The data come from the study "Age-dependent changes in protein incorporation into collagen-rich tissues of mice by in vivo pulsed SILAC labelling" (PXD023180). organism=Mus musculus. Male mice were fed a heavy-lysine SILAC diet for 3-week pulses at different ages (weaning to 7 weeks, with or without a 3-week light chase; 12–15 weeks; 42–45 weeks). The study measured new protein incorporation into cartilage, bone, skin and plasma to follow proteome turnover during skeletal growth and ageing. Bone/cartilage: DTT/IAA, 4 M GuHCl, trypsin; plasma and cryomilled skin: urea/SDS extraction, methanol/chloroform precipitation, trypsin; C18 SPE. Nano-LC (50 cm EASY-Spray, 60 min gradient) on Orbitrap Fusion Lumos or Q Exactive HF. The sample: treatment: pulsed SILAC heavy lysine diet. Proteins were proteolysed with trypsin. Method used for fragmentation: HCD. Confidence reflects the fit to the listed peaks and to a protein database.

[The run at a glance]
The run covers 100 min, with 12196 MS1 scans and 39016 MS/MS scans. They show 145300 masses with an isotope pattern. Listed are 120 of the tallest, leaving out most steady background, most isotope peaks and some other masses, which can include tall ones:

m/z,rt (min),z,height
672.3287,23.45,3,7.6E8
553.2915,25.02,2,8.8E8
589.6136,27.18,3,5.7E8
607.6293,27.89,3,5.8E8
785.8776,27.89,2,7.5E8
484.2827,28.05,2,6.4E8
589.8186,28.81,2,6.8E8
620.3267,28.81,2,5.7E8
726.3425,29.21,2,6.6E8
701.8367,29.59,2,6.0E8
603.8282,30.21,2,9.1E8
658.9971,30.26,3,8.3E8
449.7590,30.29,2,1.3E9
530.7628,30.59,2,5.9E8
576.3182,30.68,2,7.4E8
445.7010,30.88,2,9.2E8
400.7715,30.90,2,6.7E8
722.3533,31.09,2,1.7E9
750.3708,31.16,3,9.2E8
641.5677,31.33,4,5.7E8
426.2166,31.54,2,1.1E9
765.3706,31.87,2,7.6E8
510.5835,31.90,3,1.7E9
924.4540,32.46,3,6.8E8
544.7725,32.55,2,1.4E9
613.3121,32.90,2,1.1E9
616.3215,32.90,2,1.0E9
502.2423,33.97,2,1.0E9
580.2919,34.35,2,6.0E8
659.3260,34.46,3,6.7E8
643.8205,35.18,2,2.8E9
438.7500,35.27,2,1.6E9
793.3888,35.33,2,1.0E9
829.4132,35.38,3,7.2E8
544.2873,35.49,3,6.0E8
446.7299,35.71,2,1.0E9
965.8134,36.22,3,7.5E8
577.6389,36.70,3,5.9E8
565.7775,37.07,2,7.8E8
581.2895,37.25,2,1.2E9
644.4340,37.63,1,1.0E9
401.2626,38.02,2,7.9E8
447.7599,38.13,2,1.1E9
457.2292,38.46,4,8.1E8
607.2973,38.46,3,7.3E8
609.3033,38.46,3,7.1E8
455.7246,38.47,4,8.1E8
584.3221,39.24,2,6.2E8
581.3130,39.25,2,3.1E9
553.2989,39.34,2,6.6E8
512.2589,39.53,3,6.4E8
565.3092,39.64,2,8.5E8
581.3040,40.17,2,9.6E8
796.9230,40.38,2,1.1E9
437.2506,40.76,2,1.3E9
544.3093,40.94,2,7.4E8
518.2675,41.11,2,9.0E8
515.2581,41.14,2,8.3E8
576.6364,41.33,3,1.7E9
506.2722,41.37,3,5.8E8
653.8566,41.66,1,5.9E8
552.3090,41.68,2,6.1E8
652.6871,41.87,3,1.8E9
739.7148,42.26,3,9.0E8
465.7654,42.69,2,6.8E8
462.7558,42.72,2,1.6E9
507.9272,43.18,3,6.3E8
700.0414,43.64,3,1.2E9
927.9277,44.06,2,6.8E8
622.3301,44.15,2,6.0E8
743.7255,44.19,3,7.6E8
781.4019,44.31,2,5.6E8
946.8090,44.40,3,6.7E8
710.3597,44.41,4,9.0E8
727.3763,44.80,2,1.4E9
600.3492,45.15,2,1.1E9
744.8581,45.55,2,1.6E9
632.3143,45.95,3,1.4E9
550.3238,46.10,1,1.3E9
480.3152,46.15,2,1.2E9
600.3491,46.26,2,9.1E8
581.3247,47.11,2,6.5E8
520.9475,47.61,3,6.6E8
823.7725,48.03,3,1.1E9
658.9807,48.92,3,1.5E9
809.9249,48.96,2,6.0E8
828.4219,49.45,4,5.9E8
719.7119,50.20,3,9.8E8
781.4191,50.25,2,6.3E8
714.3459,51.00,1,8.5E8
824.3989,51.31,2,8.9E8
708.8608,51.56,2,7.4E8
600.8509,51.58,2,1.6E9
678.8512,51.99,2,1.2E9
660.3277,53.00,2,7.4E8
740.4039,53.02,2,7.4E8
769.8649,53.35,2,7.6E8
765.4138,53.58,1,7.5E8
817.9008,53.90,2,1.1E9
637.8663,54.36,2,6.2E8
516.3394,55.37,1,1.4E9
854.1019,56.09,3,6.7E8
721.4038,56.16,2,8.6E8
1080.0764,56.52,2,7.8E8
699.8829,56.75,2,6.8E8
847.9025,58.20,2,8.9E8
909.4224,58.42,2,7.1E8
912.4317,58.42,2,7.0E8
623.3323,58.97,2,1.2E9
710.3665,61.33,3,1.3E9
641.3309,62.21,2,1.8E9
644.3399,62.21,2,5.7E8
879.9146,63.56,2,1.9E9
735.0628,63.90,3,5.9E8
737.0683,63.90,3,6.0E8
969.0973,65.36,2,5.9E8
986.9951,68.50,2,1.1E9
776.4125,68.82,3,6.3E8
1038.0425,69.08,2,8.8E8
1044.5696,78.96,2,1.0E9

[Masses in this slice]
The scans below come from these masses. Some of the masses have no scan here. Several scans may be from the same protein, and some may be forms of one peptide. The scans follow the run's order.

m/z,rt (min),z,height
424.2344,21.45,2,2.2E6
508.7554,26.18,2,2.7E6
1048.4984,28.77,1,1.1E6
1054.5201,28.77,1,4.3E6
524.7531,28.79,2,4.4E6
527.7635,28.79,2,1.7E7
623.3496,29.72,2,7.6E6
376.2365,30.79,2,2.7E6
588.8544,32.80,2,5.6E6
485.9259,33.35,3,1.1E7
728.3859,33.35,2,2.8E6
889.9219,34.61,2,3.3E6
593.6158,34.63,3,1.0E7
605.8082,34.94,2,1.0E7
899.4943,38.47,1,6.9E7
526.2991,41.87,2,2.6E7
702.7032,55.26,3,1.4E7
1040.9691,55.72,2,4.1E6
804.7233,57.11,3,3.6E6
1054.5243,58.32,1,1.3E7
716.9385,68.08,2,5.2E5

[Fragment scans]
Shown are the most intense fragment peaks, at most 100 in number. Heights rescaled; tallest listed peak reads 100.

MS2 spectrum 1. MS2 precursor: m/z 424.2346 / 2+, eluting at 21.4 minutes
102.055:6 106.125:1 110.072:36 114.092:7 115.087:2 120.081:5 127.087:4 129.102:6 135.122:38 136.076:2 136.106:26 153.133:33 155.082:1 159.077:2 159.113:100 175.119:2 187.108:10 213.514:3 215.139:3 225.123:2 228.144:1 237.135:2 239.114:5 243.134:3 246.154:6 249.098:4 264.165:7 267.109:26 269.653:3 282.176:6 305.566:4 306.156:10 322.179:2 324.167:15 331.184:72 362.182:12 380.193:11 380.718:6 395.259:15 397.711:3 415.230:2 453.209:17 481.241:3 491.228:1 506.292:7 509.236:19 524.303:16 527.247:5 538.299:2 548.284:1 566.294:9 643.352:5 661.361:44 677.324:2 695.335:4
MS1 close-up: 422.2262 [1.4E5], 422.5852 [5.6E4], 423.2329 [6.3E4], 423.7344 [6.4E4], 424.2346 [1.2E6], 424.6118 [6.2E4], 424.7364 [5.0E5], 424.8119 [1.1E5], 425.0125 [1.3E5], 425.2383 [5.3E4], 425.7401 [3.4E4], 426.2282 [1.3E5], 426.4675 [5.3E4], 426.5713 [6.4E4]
Peak assignments: 102.055 E immonium, 110.072 H immonium, 135.122 y1-H2O, 136.106 y1-NH3, 153.133 y1, 159.113 a2, 187.108 b2, 215.139 internal-EL-CO, 225.123 internal-EL-H2O, 237.135 internal-VH, 239.114 internal-HE-CO, 243.134 internal-EL, 249.098 internal-HE-H2O, 264.165 y2-H2O, 267.109 internal-HE, 282.176 y2, 306.156 b3-H2O, 322.179 y5-H2O^2+, 324.167 b3, 331.184 y5^2+, 362.182 internal-HEL-H2O, 380.193 internal-HEL, 380.718 y6^2+, 395.259 y3, 415.230 parent-H2O^2+, 453.209 b4, 506.292 y4-H2O, 509.236 internal-HELE, 524.303 y4, 538.299 a5, 548.284 b5-H2O, 566.294 b5, 643.352 y5-H2O, 661.361 y5, 677.324 b6-H2O, 695.335 b6
Proposed sequence: SVHELEK[+6.0201], 99%
Protein: Myosin-9 (Myh9, Q8VDD5)

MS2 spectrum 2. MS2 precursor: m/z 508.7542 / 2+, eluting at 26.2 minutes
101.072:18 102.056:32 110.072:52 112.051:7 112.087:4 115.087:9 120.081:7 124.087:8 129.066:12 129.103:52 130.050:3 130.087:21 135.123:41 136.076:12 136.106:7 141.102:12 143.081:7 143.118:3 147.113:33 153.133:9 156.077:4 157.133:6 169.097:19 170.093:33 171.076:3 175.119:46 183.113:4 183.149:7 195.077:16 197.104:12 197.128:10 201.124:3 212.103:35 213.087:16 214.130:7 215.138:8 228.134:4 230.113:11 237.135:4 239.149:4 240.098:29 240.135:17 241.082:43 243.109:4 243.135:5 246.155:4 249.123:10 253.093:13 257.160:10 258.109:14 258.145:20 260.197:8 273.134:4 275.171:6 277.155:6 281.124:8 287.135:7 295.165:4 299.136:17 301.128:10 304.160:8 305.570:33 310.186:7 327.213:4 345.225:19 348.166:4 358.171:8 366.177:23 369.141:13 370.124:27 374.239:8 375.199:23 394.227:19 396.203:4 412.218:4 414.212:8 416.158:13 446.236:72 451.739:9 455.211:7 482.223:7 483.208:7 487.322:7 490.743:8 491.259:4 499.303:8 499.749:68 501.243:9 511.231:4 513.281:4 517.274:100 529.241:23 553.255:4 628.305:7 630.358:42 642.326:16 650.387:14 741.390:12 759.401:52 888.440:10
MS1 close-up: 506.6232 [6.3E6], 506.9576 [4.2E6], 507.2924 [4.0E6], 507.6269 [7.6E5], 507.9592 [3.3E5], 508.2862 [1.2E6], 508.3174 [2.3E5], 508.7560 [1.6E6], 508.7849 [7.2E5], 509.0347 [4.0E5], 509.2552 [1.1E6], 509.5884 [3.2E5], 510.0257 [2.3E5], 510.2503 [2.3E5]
Peak assignments: 101.072 a1, 102.056 E immonium, 112.087 R-NH3 immonium, 175.119 y1, 230.113 a2, 240.098 b2-H2O, 241.082 b2-NH3, 258.109 b2, 287.135 y2-NH3, 304.160 y2, 358.171 y3-NH3, 369.141 b3-H2O, 370.124 b3-NH3, 375.199 y3, 446.236 y4, 482.223 b4-H2O, 483.208 b4-NH3, 499.749 parent-H2O^2+, 517.274 y5, 630.358 y6, 741.390 y7-H2O, 759.401 y7, 888.440 y8
Proposed sequence: QEELAAAER, 99%
Protein: Myosin-9 (Myh9, Q8VDD5)

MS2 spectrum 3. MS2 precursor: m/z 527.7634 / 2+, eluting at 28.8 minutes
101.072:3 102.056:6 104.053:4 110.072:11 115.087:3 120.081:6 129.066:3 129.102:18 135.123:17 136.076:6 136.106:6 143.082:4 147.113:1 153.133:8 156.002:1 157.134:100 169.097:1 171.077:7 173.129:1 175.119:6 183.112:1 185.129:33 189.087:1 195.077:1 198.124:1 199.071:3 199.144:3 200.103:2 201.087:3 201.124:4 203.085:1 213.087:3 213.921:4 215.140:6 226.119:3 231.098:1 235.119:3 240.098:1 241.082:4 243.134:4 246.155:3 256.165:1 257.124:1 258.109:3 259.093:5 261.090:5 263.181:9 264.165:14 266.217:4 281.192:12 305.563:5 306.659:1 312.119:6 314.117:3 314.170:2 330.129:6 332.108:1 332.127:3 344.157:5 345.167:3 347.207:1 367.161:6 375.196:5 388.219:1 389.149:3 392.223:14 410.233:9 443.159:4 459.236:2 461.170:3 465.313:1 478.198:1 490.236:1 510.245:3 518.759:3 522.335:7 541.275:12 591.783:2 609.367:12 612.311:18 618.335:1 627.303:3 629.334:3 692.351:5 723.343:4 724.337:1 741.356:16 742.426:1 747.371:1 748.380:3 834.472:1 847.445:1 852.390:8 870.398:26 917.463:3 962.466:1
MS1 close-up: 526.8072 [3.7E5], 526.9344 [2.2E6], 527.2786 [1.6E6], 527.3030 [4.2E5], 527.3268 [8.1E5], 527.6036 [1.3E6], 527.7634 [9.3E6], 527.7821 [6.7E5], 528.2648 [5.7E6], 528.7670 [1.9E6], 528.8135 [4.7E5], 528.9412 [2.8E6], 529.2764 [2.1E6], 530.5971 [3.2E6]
Peak assignments: 101.072 Q immonium, 102.056 E immonium, 104.053 M immonium, 135.123 y1-H2O, 136.106 y1-NH3, 153.133 y1, 157.134 a2, 185.129 b2, 201.087 internal-EA, 203.085 internal-AM, 215.140 internal-LE-CO, 231.098 internal-EE-CO, 240.098 internal-EQ-H2O, 241.082 internal-EE-H2O, 243.134 internal-LE, 258.109 internal-EQ, 259.093 internal-EE, 261.090 internal-ME, 263.181 y2-H2O, 264.165 y2-NH3, 281.192 y2, 306.659 y5^2+, 312.119 internal-EEA-H2O, 314.117 internal-EAM-H2O, 314.170 b3, 330.129 internal-EEA, 332.127 internal-EAM, 389.149 internal-MEQ, 392.223 y3-H2O, 410.233 y3, 461.170 internal-EEAM, 518.759 parent-H2O^2+, 541.275 y4, 612.311 y5, 723.343 y6-H2O, 741.356 y6, 852.390 y7-H2O, 870.398 y7
Proposed sequence: ALEEAMEQK[+6.0201], 99%
Protein: Myosin-9 (Myh9, Q8VDD5)

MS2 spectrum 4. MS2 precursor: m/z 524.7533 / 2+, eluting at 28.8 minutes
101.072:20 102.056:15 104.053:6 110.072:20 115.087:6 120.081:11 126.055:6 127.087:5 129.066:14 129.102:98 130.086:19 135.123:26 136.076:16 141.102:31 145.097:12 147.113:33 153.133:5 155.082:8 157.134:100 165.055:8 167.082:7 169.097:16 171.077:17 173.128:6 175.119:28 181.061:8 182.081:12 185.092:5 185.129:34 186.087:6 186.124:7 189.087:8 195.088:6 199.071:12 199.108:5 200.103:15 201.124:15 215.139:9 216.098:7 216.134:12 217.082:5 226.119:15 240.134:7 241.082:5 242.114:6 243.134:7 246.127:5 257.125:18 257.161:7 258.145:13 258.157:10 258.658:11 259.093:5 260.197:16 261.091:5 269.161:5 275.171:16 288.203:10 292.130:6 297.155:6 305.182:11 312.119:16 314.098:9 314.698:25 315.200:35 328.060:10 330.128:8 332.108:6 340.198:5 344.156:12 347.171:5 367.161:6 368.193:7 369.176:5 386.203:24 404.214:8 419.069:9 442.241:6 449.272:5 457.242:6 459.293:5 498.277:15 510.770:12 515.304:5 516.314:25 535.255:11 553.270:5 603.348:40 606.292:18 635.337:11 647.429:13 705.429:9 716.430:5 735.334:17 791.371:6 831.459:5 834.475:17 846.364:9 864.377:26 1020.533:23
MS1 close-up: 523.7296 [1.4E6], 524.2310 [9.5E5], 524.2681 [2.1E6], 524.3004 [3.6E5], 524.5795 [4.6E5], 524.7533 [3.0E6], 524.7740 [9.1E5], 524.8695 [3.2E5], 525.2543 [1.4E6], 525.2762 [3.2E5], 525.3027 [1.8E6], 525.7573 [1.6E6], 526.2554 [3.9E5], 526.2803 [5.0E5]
Relative to scan 3, this peptide measures about 6.02 Da lighter. Recurring here: scan 3's b2. Shifted by that mass: scan 3's y1 to 147.113, y2 to 275.171, y3 to 404.214, y4 to 535.255, y5 to 606.292.
Peak assignments: 101.072 Q immonium, 102.056 E immonium, 104.053 M immonium, 129.102 y1-H2O, 130.086 y1-NH3, 147.113 y1, 157.134 a2, 185.129 b2, 257.161 y2-H2O, 258.145 y2-NH3, 275.171 y2, 312.119 internal-EEA-H2O, 330.128 internal-EEA, 386.203 y3-H2O, 404.214 y3, 535.255 y4, 606.292 y5, 735.334 y6, 846.364 y7-H2O, 864.377 y7
Proposed sequence: ALEEAMEQK, 99%
Protein: Myosin-9 (Myh9, Q8VDD5)

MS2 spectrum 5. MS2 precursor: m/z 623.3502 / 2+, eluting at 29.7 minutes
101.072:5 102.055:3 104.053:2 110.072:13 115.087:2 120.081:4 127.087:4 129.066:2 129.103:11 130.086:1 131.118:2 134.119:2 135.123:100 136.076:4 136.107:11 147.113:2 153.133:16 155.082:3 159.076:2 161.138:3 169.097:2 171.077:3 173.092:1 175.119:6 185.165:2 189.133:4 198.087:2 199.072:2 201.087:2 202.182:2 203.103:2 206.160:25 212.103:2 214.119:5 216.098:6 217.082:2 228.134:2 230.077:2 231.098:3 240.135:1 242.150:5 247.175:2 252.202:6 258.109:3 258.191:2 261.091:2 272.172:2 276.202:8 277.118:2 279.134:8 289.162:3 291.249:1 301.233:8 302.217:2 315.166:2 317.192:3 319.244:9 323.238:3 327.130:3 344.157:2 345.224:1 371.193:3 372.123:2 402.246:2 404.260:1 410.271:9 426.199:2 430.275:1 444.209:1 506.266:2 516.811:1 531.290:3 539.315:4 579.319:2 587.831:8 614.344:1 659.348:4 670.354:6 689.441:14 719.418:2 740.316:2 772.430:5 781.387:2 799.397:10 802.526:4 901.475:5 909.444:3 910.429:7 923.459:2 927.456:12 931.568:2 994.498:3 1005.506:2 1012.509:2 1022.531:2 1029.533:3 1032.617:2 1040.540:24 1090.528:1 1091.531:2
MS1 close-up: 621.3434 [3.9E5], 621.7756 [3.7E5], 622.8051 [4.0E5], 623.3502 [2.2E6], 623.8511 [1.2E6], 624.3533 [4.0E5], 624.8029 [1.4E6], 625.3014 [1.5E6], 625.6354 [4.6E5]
Peak assignments: 101.072 Q immonium, 102.055 E immonium, 104.053 M immonium, 135.123 y1-H2O, 136.107 y1-NH3, 153.133 y1, 189.133 b2-NH3, 206.160 b2, 252.202 y2, 291.249 a3, 301.233 b3-H2O, 302.217 b3-NH3, 319.244 b3, 323.238 y3, 371.193 internal-LQE, 410.271 y4, 430.275 b4-NH3, 539.315 y5, 579.319 y10-NH3^2+, 587.831 y10^2+, 614.344 parent-H2O^2+, 670.354 y6, 781.387 y7-H2O, 799.397 y7, 909.444 y8-H2O, 910.429 y8-NH3, 923.459 b8, 927.456 y8, 994.498 b9, 1022.531 y9-H2O, 1040.540 y9
Proposed sequence: AK[+6.0201]LQEMESAVK[+6.0201], 99%
Protein: Myosin-9 (Myh9, Q8VDD5)

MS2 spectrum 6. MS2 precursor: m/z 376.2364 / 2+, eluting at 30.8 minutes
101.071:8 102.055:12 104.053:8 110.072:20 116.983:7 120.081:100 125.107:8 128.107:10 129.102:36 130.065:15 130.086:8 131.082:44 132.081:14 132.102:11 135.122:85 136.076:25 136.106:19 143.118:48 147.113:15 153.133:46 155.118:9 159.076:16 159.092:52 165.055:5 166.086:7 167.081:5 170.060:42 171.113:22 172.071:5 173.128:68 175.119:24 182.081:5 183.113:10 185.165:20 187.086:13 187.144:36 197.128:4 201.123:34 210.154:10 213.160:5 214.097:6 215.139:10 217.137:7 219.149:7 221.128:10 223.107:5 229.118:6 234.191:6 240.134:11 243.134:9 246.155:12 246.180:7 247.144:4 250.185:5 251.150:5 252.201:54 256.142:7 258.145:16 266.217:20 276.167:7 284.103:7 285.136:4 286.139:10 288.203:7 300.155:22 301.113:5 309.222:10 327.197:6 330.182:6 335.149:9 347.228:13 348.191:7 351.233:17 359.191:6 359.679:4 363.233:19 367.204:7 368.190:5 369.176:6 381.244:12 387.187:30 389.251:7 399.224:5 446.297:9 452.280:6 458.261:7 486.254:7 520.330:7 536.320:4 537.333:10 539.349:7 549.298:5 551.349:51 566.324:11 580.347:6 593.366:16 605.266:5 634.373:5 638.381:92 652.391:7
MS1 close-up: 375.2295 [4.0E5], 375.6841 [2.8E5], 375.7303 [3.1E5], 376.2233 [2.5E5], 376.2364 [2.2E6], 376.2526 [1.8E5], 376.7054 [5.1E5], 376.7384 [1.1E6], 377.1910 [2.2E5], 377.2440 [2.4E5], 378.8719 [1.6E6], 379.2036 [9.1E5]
Peak assignments: 135.122 y1-H2O, 136.106 y1-NH3, 143.118 a2, 153.133 y1, 171.113 b2, 240.134 b3-H2O, 258.145 b3, 266.217 y2, 363.233 y3-H2O, 381.244 y3, 458.261 a5, 486.254 b5, 638.381 y6
Proposed sequence: LGSLDLK[+6.0201], 99%
Protein: Leucine-rich repeat-containing protein 23 (Lrrc23, O35125)

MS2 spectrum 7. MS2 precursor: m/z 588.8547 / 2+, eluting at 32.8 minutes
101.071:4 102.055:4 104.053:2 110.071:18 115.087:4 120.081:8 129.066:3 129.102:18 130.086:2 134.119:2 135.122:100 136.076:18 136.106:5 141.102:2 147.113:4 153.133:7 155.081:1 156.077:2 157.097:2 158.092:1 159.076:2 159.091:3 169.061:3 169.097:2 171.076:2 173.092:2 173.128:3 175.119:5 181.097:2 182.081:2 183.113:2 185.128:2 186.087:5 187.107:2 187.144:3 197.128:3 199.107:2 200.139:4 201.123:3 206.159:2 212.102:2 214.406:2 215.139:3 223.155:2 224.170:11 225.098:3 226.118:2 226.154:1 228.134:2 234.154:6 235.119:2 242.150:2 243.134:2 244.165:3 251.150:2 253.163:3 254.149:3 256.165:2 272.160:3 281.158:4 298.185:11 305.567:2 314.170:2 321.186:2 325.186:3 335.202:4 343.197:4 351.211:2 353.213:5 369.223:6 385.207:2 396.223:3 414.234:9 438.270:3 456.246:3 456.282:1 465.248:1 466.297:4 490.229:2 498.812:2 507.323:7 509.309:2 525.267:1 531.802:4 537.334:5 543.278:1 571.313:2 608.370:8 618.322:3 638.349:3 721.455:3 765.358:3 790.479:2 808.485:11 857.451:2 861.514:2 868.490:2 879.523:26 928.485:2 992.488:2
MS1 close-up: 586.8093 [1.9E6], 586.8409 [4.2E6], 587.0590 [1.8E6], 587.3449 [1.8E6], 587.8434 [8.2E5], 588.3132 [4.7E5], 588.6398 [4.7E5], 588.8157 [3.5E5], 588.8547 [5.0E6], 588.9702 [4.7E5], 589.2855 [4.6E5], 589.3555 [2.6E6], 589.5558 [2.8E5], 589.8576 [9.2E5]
Peak assignments: 102.055 E immonium, 135.122 y1-H2O, 136.076 Y immonium, 136.106 y1-NH3, 153.133 y1, 206.159 y2-H2O, 224.170 y2, 254.149 internal-ASI-H2O, 256.165 internal-IAA, 272.160 internal-ASI, 281.158 b2-NH3, 298.185 b2, 314.170 internal-ALE, 335.202 y3-H2O, 343.197 internal-ASIA, 351.211 b3-H2O, 353.213 y3, 369.223 b3, 385.207 internal-AALE, 466.297 y4, 498.812 y10-NH3^2+, 507.323 y10^2+, 537.334 y5, 608.370 y6, 721.455 y7, 790.479 y8-H2O, 808.485 y8, 861.514 y9-H2O, 879.523 y9
Proposed sequence: YK[+6.0201]ASIAALEAK[+6.0201], 99%
Protein: Myosin-9 (Myh9, Q8VDD5)

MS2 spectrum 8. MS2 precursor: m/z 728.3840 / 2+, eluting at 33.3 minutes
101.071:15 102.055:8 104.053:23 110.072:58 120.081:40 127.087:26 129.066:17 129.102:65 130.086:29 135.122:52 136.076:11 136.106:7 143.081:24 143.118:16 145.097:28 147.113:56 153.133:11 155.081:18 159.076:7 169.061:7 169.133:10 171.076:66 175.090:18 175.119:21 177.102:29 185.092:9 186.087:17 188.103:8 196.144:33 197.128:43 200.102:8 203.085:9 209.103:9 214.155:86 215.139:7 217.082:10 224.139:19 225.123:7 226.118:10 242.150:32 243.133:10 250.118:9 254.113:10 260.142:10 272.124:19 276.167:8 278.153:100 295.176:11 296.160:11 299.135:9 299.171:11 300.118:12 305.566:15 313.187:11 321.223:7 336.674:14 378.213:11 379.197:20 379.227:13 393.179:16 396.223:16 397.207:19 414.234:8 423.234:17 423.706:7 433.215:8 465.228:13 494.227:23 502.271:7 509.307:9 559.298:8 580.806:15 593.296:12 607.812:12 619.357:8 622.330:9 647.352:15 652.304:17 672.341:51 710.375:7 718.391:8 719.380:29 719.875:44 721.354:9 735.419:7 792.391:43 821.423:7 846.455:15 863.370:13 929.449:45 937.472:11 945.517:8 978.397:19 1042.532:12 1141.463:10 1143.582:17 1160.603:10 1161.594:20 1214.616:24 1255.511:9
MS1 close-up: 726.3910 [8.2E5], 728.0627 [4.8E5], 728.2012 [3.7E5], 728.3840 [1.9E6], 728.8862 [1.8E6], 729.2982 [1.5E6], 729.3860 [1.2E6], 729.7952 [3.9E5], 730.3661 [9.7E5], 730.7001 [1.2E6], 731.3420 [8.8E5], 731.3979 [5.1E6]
Peak assignments: 101.071 a1, 104.053 M immonium, 110.072 H immonium, 129.102 y1-H2O, 130.086 y1-NH3, 147.113 y1, 197.128 internal-TL-H2O, 200.102 internal-AQ, 209.103 internal-HA, 214.155 a2, 215.139 internal-TL, 217.082 internal-TD, 224.139 b2-H2O, 225.123 b2-NH3, 242.150 b2, 260.142 y2-H2O, 278.153 y2, 295.176 b3-H2O, 296.160 b3-NH3, 299.171 internal-AQV, 313.187 b3, 393.179 y3, 396.223 b4-H2O, 397.207 b4-NH3, 414.234 b4, 423.234 b8-H2O^2+, 465.228 y8^2+, 494.227 y4, 509.307 b5-H2O, 580.806 b11-H2O^2+, 593.296 y5, 607.812 y11^2+, 647.352 b6-NH3, 718.391 b7-NH3, 719.380 parent-H2O^2+, 719.875 parent-NH3^2+, 721.354 y6, 735.419 b7, 792.391 y7, 929.449 y8, 945.517 b9-NH3, 1042.532 y9, 1143.582 y10, 1160.603 b11-H2O, 1161.594 b11-NH3, 1214.616 y11
Proposed sequence: QIATLHAQVTDMK, 99%
Protein: Myosin-9 (Myh9, Q8VDD5)

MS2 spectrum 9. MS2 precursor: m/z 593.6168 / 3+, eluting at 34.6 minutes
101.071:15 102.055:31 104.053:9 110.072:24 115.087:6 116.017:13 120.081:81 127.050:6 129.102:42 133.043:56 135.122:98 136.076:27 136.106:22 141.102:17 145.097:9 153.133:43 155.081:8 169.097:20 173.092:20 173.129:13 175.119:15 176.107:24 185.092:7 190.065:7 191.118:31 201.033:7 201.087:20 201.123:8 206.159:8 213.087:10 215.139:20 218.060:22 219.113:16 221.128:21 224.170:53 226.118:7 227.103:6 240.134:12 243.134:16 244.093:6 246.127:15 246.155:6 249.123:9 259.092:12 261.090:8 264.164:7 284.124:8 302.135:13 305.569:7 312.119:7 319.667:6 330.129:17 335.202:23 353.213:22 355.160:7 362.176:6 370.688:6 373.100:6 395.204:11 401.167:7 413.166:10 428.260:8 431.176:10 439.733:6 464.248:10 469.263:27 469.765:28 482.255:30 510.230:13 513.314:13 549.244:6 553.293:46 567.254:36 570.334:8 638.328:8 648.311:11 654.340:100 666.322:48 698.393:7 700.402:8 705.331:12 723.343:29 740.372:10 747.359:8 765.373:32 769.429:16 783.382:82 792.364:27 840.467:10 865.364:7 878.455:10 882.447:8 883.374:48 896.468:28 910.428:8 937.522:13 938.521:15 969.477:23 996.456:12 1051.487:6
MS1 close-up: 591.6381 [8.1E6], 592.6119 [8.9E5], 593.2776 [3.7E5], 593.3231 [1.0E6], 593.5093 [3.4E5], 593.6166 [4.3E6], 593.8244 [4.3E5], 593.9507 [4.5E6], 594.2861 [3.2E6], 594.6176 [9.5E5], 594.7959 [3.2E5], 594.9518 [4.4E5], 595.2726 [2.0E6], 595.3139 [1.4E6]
Peak assignments: 102.055 E immonium, 104.053 M immonium, 133.043 C(cam) immonium, 135.122 y1-H2O, 136.106 y1-NH3, 153.133 y1, 206.159 y2-H2O, 224.170 y2, 284.124 internal-ETA-H2O, 302.135 internal-ETA, 312.119 internal-AEE-H2O, 330.129 internal-AEE, 335.202 y3-H2O, 353.213 y3, 362.176 b7^2+, 395.204 b3, 401.167 internal-EDGV, 431.176 internal-ETAE, 439.733 y8-H2O^2+, 464.248 y4-H2O, 482.255 y4, 510.230 b4, 549.244 b5-H2O, 553.293 y5, 567.254 b5, 638.328 a6, 648.311 b6-H2O, 654.340 y6, 666.322 b6, 705.331 b7-H2O, 723.343 b7, 765.373 y7-H2O, 783.382 y7, 865.364 b8-H2O, 878.455 y8-H2O, 883.374 b8, 896.468 y8, 996.456 b9
Proposed sequence: K[+6.0201]MEDGVGC[+57.0215]LETAEEAK[+6.0201], 99%
Protein: Myosin-9 (Myh9, Q8VDD5)

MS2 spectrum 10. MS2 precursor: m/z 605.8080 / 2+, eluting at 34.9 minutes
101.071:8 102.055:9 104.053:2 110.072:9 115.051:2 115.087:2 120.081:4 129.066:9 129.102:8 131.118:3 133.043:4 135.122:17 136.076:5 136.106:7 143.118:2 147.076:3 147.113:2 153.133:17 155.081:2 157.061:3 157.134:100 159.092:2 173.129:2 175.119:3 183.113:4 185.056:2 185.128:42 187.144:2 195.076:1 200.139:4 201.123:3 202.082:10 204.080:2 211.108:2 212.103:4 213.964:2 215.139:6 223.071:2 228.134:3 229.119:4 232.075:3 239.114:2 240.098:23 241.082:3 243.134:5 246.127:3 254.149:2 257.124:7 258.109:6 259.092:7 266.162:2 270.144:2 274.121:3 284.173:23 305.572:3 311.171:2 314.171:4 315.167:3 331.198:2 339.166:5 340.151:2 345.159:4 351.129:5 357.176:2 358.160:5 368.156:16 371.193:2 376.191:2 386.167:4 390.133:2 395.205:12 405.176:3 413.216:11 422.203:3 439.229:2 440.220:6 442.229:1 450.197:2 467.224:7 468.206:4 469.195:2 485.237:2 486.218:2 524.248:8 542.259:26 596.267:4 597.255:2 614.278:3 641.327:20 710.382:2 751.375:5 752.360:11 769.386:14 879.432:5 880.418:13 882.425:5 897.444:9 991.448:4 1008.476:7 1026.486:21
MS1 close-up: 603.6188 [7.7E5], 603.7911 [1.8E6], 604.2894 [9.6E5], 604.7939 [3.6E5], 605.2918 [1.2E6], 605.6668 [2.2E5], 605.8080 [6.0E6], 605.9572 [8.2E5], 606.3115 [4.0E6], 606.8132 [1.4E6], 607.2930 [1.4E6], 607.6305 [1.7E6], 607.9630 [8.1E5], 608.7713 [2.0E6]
Peak assignments: 101.071 Q immonium, 102.055 E immonium, 104.053 M immonium, 135.122 y1-H2O, 136.106 y1-NH3, 153.133 y1, 157.134 a2, 185.128 b2, 200.139 internal-QV-CO, 201.123 internal-VE-CO, 211.108 internal-VE-H2O, 215.139 internal-LE-CO, 228.134 internal-QV, 229.119 internal-VE, 240.098 internal-EQ-H2O, 241.082 internal-EE-H2O, 243.134 internal-LE, 257.124 internal-QQ, 258.109 internal-EQ, 259.092 internal-EE, 266.162 y2-H2O, 284.173 y2, 314.171 b3, 339.166 internal-QVE-H2O, 340.151 internal-VEE-H2O, 357.176 internal-QVE, 358.160 internal-VEE, 368.156 internal-EQQ-H2O, 371.193 internal-LEQ, 376.191 y6-H2O^2+, 386.167 internal-EQQ, 390.133 internal-EEM, 395.205 y3-H2O, 413.216 y3, 440.220 y7-H2O^2+, 442.229 b4, 485.237 internal-EQQV, 486.218 internal-QVEE, 524.248 y4-H2O, 542.259 y4, 641.327 y5, 751.375 y6-H2O, 752.360 y6-NH3, 769.386 y6, 879.432 y7-H2O, 880.418 y7-NH3, 897.444 y7, 1008.476 y8-H2O, 1026.486 y8
Proposed sequence: ALEQQVEEMK[+6.0201], 99%
Protein: Myosin-9 (Myh9, Q8VDD5)

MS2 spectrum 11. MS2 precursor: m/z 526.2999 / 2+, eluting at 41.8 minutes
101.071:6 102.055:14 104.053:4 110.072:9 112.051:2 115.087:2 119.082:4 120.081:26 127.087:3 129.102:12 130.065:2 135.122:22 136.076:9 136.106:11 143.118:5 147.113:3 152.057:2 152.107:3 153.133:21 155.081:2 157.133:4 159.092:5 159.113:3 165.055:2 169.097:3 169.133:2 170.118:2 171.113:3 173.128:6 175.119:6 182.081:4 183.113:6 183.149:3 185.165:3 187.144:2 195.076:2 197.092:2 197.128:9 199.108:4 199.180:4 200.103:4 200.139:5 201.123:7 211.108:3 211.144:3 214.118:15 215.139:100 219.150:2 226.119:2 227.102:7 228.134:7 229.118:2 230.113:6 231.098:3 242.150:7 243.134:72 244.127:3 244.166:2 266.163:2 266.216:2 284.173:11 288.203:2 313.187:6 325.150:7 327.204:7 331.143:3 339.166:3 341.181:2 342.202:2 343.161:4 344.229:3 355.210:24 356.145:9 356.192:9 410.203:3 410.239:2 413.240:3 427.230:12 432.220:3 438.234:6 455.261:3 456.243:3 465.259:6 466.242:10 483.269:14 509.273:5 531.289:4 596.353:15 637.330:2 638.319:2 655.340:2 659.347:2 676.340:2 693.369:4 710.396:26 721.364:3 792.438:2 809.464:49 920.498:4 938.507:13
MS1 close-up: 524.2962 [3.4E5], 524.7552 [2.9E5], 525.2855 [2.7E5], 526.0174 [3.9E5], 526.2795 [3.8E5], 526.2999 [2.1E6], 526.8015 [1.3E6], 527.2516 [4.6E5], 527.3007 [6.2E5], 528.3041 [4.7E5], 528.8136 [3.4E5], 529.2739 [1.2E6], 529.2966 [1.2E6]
Peak assignments: 101.071 Q immonium, 102.055 E immonium, 104.053 M immonium, 135.122 y1-H2O, 136.106 y1-NH3, 153.133 y1, 200.103 internal-QA, 200.139 internal-NL-CO, 201.123 internal-EV-CO, 211.108 internal-EV-H2O, 214.118 internal-VN, 215.139 a2, 228.134 internal-NL, 229.118 internal-EV, 242.150 internal-LQ, 243.134 b2, 266.163 y2-H2O, 284.173 y2, 313.187 internal-LQA, 325.150 internal-EVN-H2O, 327.204 internal-VNL, 331.143 internal-QAM, 342.202 b3, 343.161 internal-EVN, 355.210 y3, 356.192 internal-NLQ, 427.230 internal-NLQA, 438.234 b4-H2O, 455.261 internal-VNLQ, 456.243 b4, 465.259 y4-H2O, 466.242 y4-NH3, 483.269 y4, 596.353 y5, 693.369 y6-NH3, 710.396 y6, 792.438 y7-NH3, 809.464 y7, 920.498 y8-H2O, 938.507 y8
Proposed sequence: LEVNLQAMK[+6.0201], 99%
Protein: Myosin-9 (Myh9, Q8VDD5)

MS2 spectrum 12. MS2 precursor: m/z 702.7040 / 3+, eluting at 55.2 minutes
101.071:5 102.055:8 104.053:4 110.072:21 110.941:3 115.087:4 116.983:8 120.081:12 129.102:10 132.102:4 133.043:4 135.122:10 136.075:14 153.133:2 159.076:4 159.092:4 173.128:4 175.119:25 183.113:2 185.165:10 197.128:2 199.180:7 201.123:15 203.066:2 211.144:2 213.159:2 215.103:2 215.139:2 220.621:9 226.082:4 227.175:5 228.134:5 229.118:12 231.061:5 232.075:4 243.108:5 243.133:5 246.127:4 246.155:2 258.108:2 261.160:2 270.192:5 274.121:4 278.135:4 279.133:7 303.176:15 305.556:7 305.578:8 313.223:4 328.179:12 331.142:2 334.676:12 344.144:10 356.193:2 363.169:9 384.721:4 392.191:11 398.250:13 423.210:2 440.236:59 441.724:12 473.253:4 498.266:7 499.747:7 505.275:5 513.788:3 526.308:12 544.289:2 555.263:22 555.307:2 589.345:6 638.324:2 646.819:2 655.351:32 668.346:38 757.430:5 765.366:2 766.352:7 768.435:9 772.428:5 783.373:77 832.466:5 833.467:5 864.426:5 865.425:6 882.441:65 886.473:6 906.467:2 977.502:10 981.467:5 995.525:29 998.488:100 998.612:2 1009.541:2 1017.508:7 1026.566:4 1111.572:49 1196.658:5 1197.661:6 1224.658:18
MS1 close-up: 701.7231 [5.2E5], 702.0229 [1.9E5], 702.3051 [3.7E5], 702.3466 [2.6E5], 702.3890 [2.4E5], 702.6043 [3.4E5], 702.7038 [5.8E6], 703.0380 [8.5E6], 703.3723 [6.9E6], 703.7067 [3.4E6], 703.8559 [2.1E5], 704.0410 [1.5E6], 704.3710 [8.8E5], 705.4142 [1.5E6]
Peak assignments: 101.071 Q immonium, 102.055 E immonium, 110.072 H immonium, 175.119 y1, 185.165 internal-LV-CO, 199.180 internal-LL-CO, 201.123 internal-LD-CO, 203.066 internal-DD-CO, 213.159 internal-LV, 215.103 internal-VD, 215.139 internal-EL-CO, 220.621 y3^2+, 227.175 internal-LL, 229.118 internal-LD, 231.061 internal-DD, 243.133 internal-EL, 258.108 internal-QE, 270.192 b2, 278.135 y4^2+, 303.176 y2, 328.179 b5^2+, 334.676 y5^2+, 344.144 internal-LDD, 384.721 b6^2+, 392.191 y6^2+, 398.250 b3, 423.210 y3-NH3, 440.236 y3, 441.724 y7^2+, 498.266 y8^2+, 499.747 b8^2+, 526.308 b4, 555.263 y4, 638.324 b5-NH3, 655.351 b5, 668.346 y5, 765.366 y6-H2O, 766.352 y6-NH3, 768.435 b6, 783.373 y6, 864.426 y7-H2O, 882.441 y7, 981.467 b8-NH3, 995.525 y8, 998.488 b8, 1111.572 b9, 1196.658 a10, 1197.661 a10 isotope, 1224.658 b10
Proposed sequence: RLQQELDDLLVDLDHQR, 99%
Protein: Myosin-9 (Myh9, Q8VDD5)

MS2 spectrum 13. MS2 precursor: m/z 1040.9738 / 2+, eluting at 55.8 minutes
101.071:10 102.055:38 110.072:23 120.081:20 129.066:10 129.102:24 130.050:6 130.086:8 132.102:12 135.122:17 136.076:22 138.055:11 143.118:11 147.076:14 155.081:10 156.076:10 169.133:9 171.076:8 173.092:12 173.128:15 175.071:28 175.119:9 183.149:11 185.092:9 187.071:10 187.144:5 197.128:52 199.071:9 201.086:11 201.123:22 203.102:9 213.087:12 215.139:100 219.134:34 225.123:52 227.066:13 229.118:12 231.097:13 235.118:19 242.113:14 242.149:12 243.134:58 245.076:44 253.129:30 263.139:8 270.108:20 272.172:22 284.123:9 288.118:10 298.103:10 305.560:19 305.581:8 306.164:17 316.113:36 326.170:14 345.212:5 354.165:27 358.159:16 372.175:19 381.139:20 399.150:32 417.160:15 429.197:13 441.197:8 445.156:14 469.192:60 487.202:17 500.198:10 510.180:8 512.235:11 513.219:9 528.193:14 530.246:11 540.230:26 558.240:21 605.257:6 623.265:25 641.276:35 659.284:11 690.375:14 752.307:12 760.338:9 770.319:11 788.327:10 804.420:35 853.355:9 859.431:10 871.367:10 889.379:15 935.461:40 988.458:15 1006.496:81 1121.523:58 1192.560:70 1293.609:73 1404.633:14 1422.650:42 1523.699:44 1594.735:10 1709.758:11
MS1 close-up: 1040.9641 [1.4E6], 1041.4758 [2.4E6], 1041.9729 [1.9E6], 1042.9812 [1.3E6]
Peak assignments: 102.055 a1, 132.102 y1, 147.076 internal-SS-CO, 155.081 internal-AT-H2O, 173.092 internal-AT, 175.071 internal-SS, 187.071 internal-DA, 201.123 y2-H2O, 203.102 internal-TE-CO, 213.087 internal-TE-H2O, 215.139 a2, 219.134 y2, 225.123 b2-H2O, 227.066 internal-ED-H2O, 229.118 internal-EV, 231.097 internal-TE, 243.134 b2, 245.076 internal-ED, 270.108 internal-DAT-H2O, 288.118 internal-DAT, 298.103 internal-EDA-H2O, 306.164 y3, 316.113 internal-EDA, 354.165 b3-H2O, 358.159 internal-LED, 372.175 b3, 417.160 internal-EDAT, 429.197 internal-LEDA, 469.192 b4-H2O, 487.202 b4, 530.246 a5, 540.230 b5-H2O, 558.240 b5, 641.276 b6-H2O, 659.284 b6, 690.375 y6, 760.338 a7, 770.319 b7-H2O, 788.327 b7, 804.420 y7, 871.367 b8-H2O, 889.379 b8, 935.461 y8, 1006.496 y9, 1121.523 y10, 1192.560 y11, 1293.609 y12, 1404.633 y13-H2O, 1422.650 y13, 1523.699 y14, 1594.735 y15, 1709.758 y16
Proposed sequence: ELEDATETADAMNREVSSL, 99%
Protein: Myosin-9 (Myh9, Q8VDD5)

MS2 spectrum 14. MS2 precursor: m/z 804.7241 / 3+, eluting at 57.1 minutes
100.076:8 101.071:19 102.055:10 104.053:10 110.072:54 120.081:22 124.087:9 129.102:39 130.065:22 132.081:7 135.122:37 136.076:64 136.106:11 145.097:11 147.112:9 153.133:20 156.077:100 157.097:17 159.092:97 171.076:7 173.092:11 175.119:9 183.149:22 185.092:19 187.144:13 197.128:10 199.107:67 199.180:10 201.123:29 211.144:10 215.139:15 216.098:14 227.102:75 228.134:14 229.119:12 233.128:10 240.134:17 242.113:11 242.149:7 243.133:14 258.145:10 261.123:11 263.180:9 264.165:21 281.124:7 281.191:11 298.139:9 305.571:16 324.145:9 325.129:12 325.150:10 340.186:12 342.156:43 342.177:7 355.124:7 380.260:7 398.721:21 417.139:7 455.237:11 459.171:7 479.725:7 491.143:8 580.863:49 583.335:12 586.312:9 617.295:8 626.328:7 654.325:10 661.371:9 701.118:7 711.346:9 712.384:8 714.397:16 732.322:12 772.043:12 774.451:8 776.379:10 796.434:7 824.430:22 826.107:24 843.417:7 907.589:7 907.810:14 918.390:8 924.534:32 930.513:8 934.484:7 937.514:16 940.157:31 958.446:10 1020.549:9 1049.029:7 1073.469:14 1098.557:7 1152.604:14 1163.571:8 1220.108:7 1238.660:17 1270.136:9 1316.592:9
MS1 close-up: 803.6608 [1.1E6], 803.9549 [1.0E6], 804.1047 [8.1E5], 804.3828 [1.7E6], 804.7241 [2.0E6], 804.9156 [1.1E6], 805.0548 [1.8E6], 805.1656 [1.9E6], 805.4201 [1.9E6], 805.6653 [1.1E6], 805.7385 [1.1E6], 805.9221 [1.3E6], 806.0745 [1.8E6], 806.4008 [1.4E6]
Peak assignments: no assignments
Proposed sequence: unknown

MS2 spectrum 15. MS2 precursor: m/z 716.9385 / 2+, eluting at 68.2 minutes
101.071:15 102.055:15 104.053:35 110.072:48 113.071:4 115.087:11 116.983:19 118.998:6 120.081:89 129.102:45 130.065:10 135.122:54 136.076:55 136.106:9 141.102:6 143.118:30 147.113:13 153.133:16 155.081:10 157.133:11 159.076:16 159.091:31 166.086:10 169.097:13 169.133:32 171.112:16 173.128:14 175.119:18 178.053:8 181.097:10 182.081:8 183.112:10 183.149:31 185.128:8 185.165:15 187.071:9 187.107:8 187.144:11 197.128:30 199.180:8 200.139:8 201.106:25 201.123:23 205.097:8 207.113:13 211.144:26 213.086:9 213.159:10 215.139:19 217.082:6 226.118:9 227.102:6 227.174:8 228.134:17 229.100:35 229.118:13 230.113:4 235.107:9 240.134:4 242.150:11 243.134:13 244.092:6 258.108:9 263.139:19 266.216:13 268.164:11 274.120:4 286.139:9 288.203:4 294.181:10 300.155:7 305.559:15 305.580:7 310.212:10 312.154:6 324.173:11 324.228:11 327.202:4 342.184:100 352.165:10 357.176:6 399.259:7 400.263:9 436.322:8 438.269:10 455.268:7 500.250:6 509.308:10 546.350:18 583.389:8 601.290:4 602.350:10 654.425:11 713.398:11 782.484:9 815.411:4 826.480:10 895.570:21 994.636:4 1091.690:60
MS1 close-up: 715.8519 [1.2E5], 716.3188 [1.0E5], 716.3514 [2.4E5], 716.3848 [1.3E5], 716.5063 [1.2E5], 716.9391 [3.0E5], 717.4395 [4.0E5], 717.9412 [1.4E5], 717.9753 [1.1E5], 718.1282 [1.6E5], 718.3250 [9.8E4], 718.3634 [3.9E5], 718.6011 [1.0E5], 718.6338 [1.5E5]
Peak assignments: 101.071 Q immonium, 104.053 M immonium, 120.081 F immonium, 135.122 y1-H2O, 136.106 y1-NH3, 153.133 y1, 201.106 a2, 229.100 b2, 266.216 y2, 310.212 internal-IPV, 324.173 b3-H2O, 342.184 b3, 436.322 y4, 438.269 internal-PVIQ, 509.308 internal-PVIQA, 546.350 y10^2+, 583.389 y5, 654.425 y6, 782.484 y7, 895.570 y8, 994.636 y9, 1091.690 y10
Proposed sequence: MPIPVIQAFGILK[+6.0201], 99%
Protein: Fumarate hydratase, mitochondrial (Fh, P97807)

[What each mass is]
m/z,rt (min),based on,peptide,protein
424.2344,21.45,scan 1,SVHELEK[+6.0201],Myh9
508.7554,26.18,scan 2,QEELAAAER,Myh9
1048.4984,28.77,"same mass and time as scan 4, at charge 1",ALEEAMEQK,Myh9
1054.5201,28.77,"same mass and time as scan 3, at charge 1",ALEEAMEQK[+6.0201],Myh9
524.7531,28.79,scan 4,ALEEAMEQK,Myh9
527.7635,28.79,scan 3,ALEEAMEQK[+6.0201],Myh9
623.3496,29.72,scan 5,AK[+6.0201]LQEMESAVK[+6.0201],Myh9
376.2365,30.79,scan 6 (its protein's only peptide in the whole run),LGSLDLK[+6.0201],Lrrc23 (rests on one peptide)
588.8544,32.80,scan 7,YK[+6.0201]ASIAALEAK[+6.0201],Myh9
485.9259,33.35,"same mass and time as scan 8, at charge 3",QIATLHAQVTDMK,Myh9
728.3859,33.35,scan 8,QIATLHAQVTDMK,Myh9
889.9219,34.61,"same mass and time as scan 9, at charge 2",K[+6.0201]MEDGVGC[+57.0215]LETAEEAK[+6.0201],Myh9
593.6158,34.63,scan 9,K[+6.0201]MEDGVGC[+57.0215]LETAEEAK[+6.0201],Myh9
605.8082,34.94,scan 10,ALEQQVEEMK[+6.0201],Myh9
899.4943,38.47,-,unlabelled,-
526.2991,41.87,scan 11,LEVNLQAMK[+6.0201],Myh9
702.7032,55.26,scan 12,RLQQELDDLLVDLDHQR,Myh9
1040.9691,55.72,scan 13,ELEDATETADAMNREVSSL,Myh9
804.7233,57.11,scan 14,unlabelled,-
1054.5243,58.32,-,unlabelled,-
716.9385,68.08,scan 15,MPIPVIQAFGILK[+6.0201],Fh

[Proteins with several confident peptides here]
- Scans 1, 2, 3, 4, 5, 7, 8, 9, 10, 11, 12 and 13: 11 peptides of Myosin-9 (Myh9, Q8VDD5). These scans cover residues 1358-1370, 1372-1387, 1417-1433, 1484-1492, 1519-1525, 1529-1538, 1558-1566, 1686-1694, 1792-1802, 1805-1815 and 1899-1917 of its 1960 residues.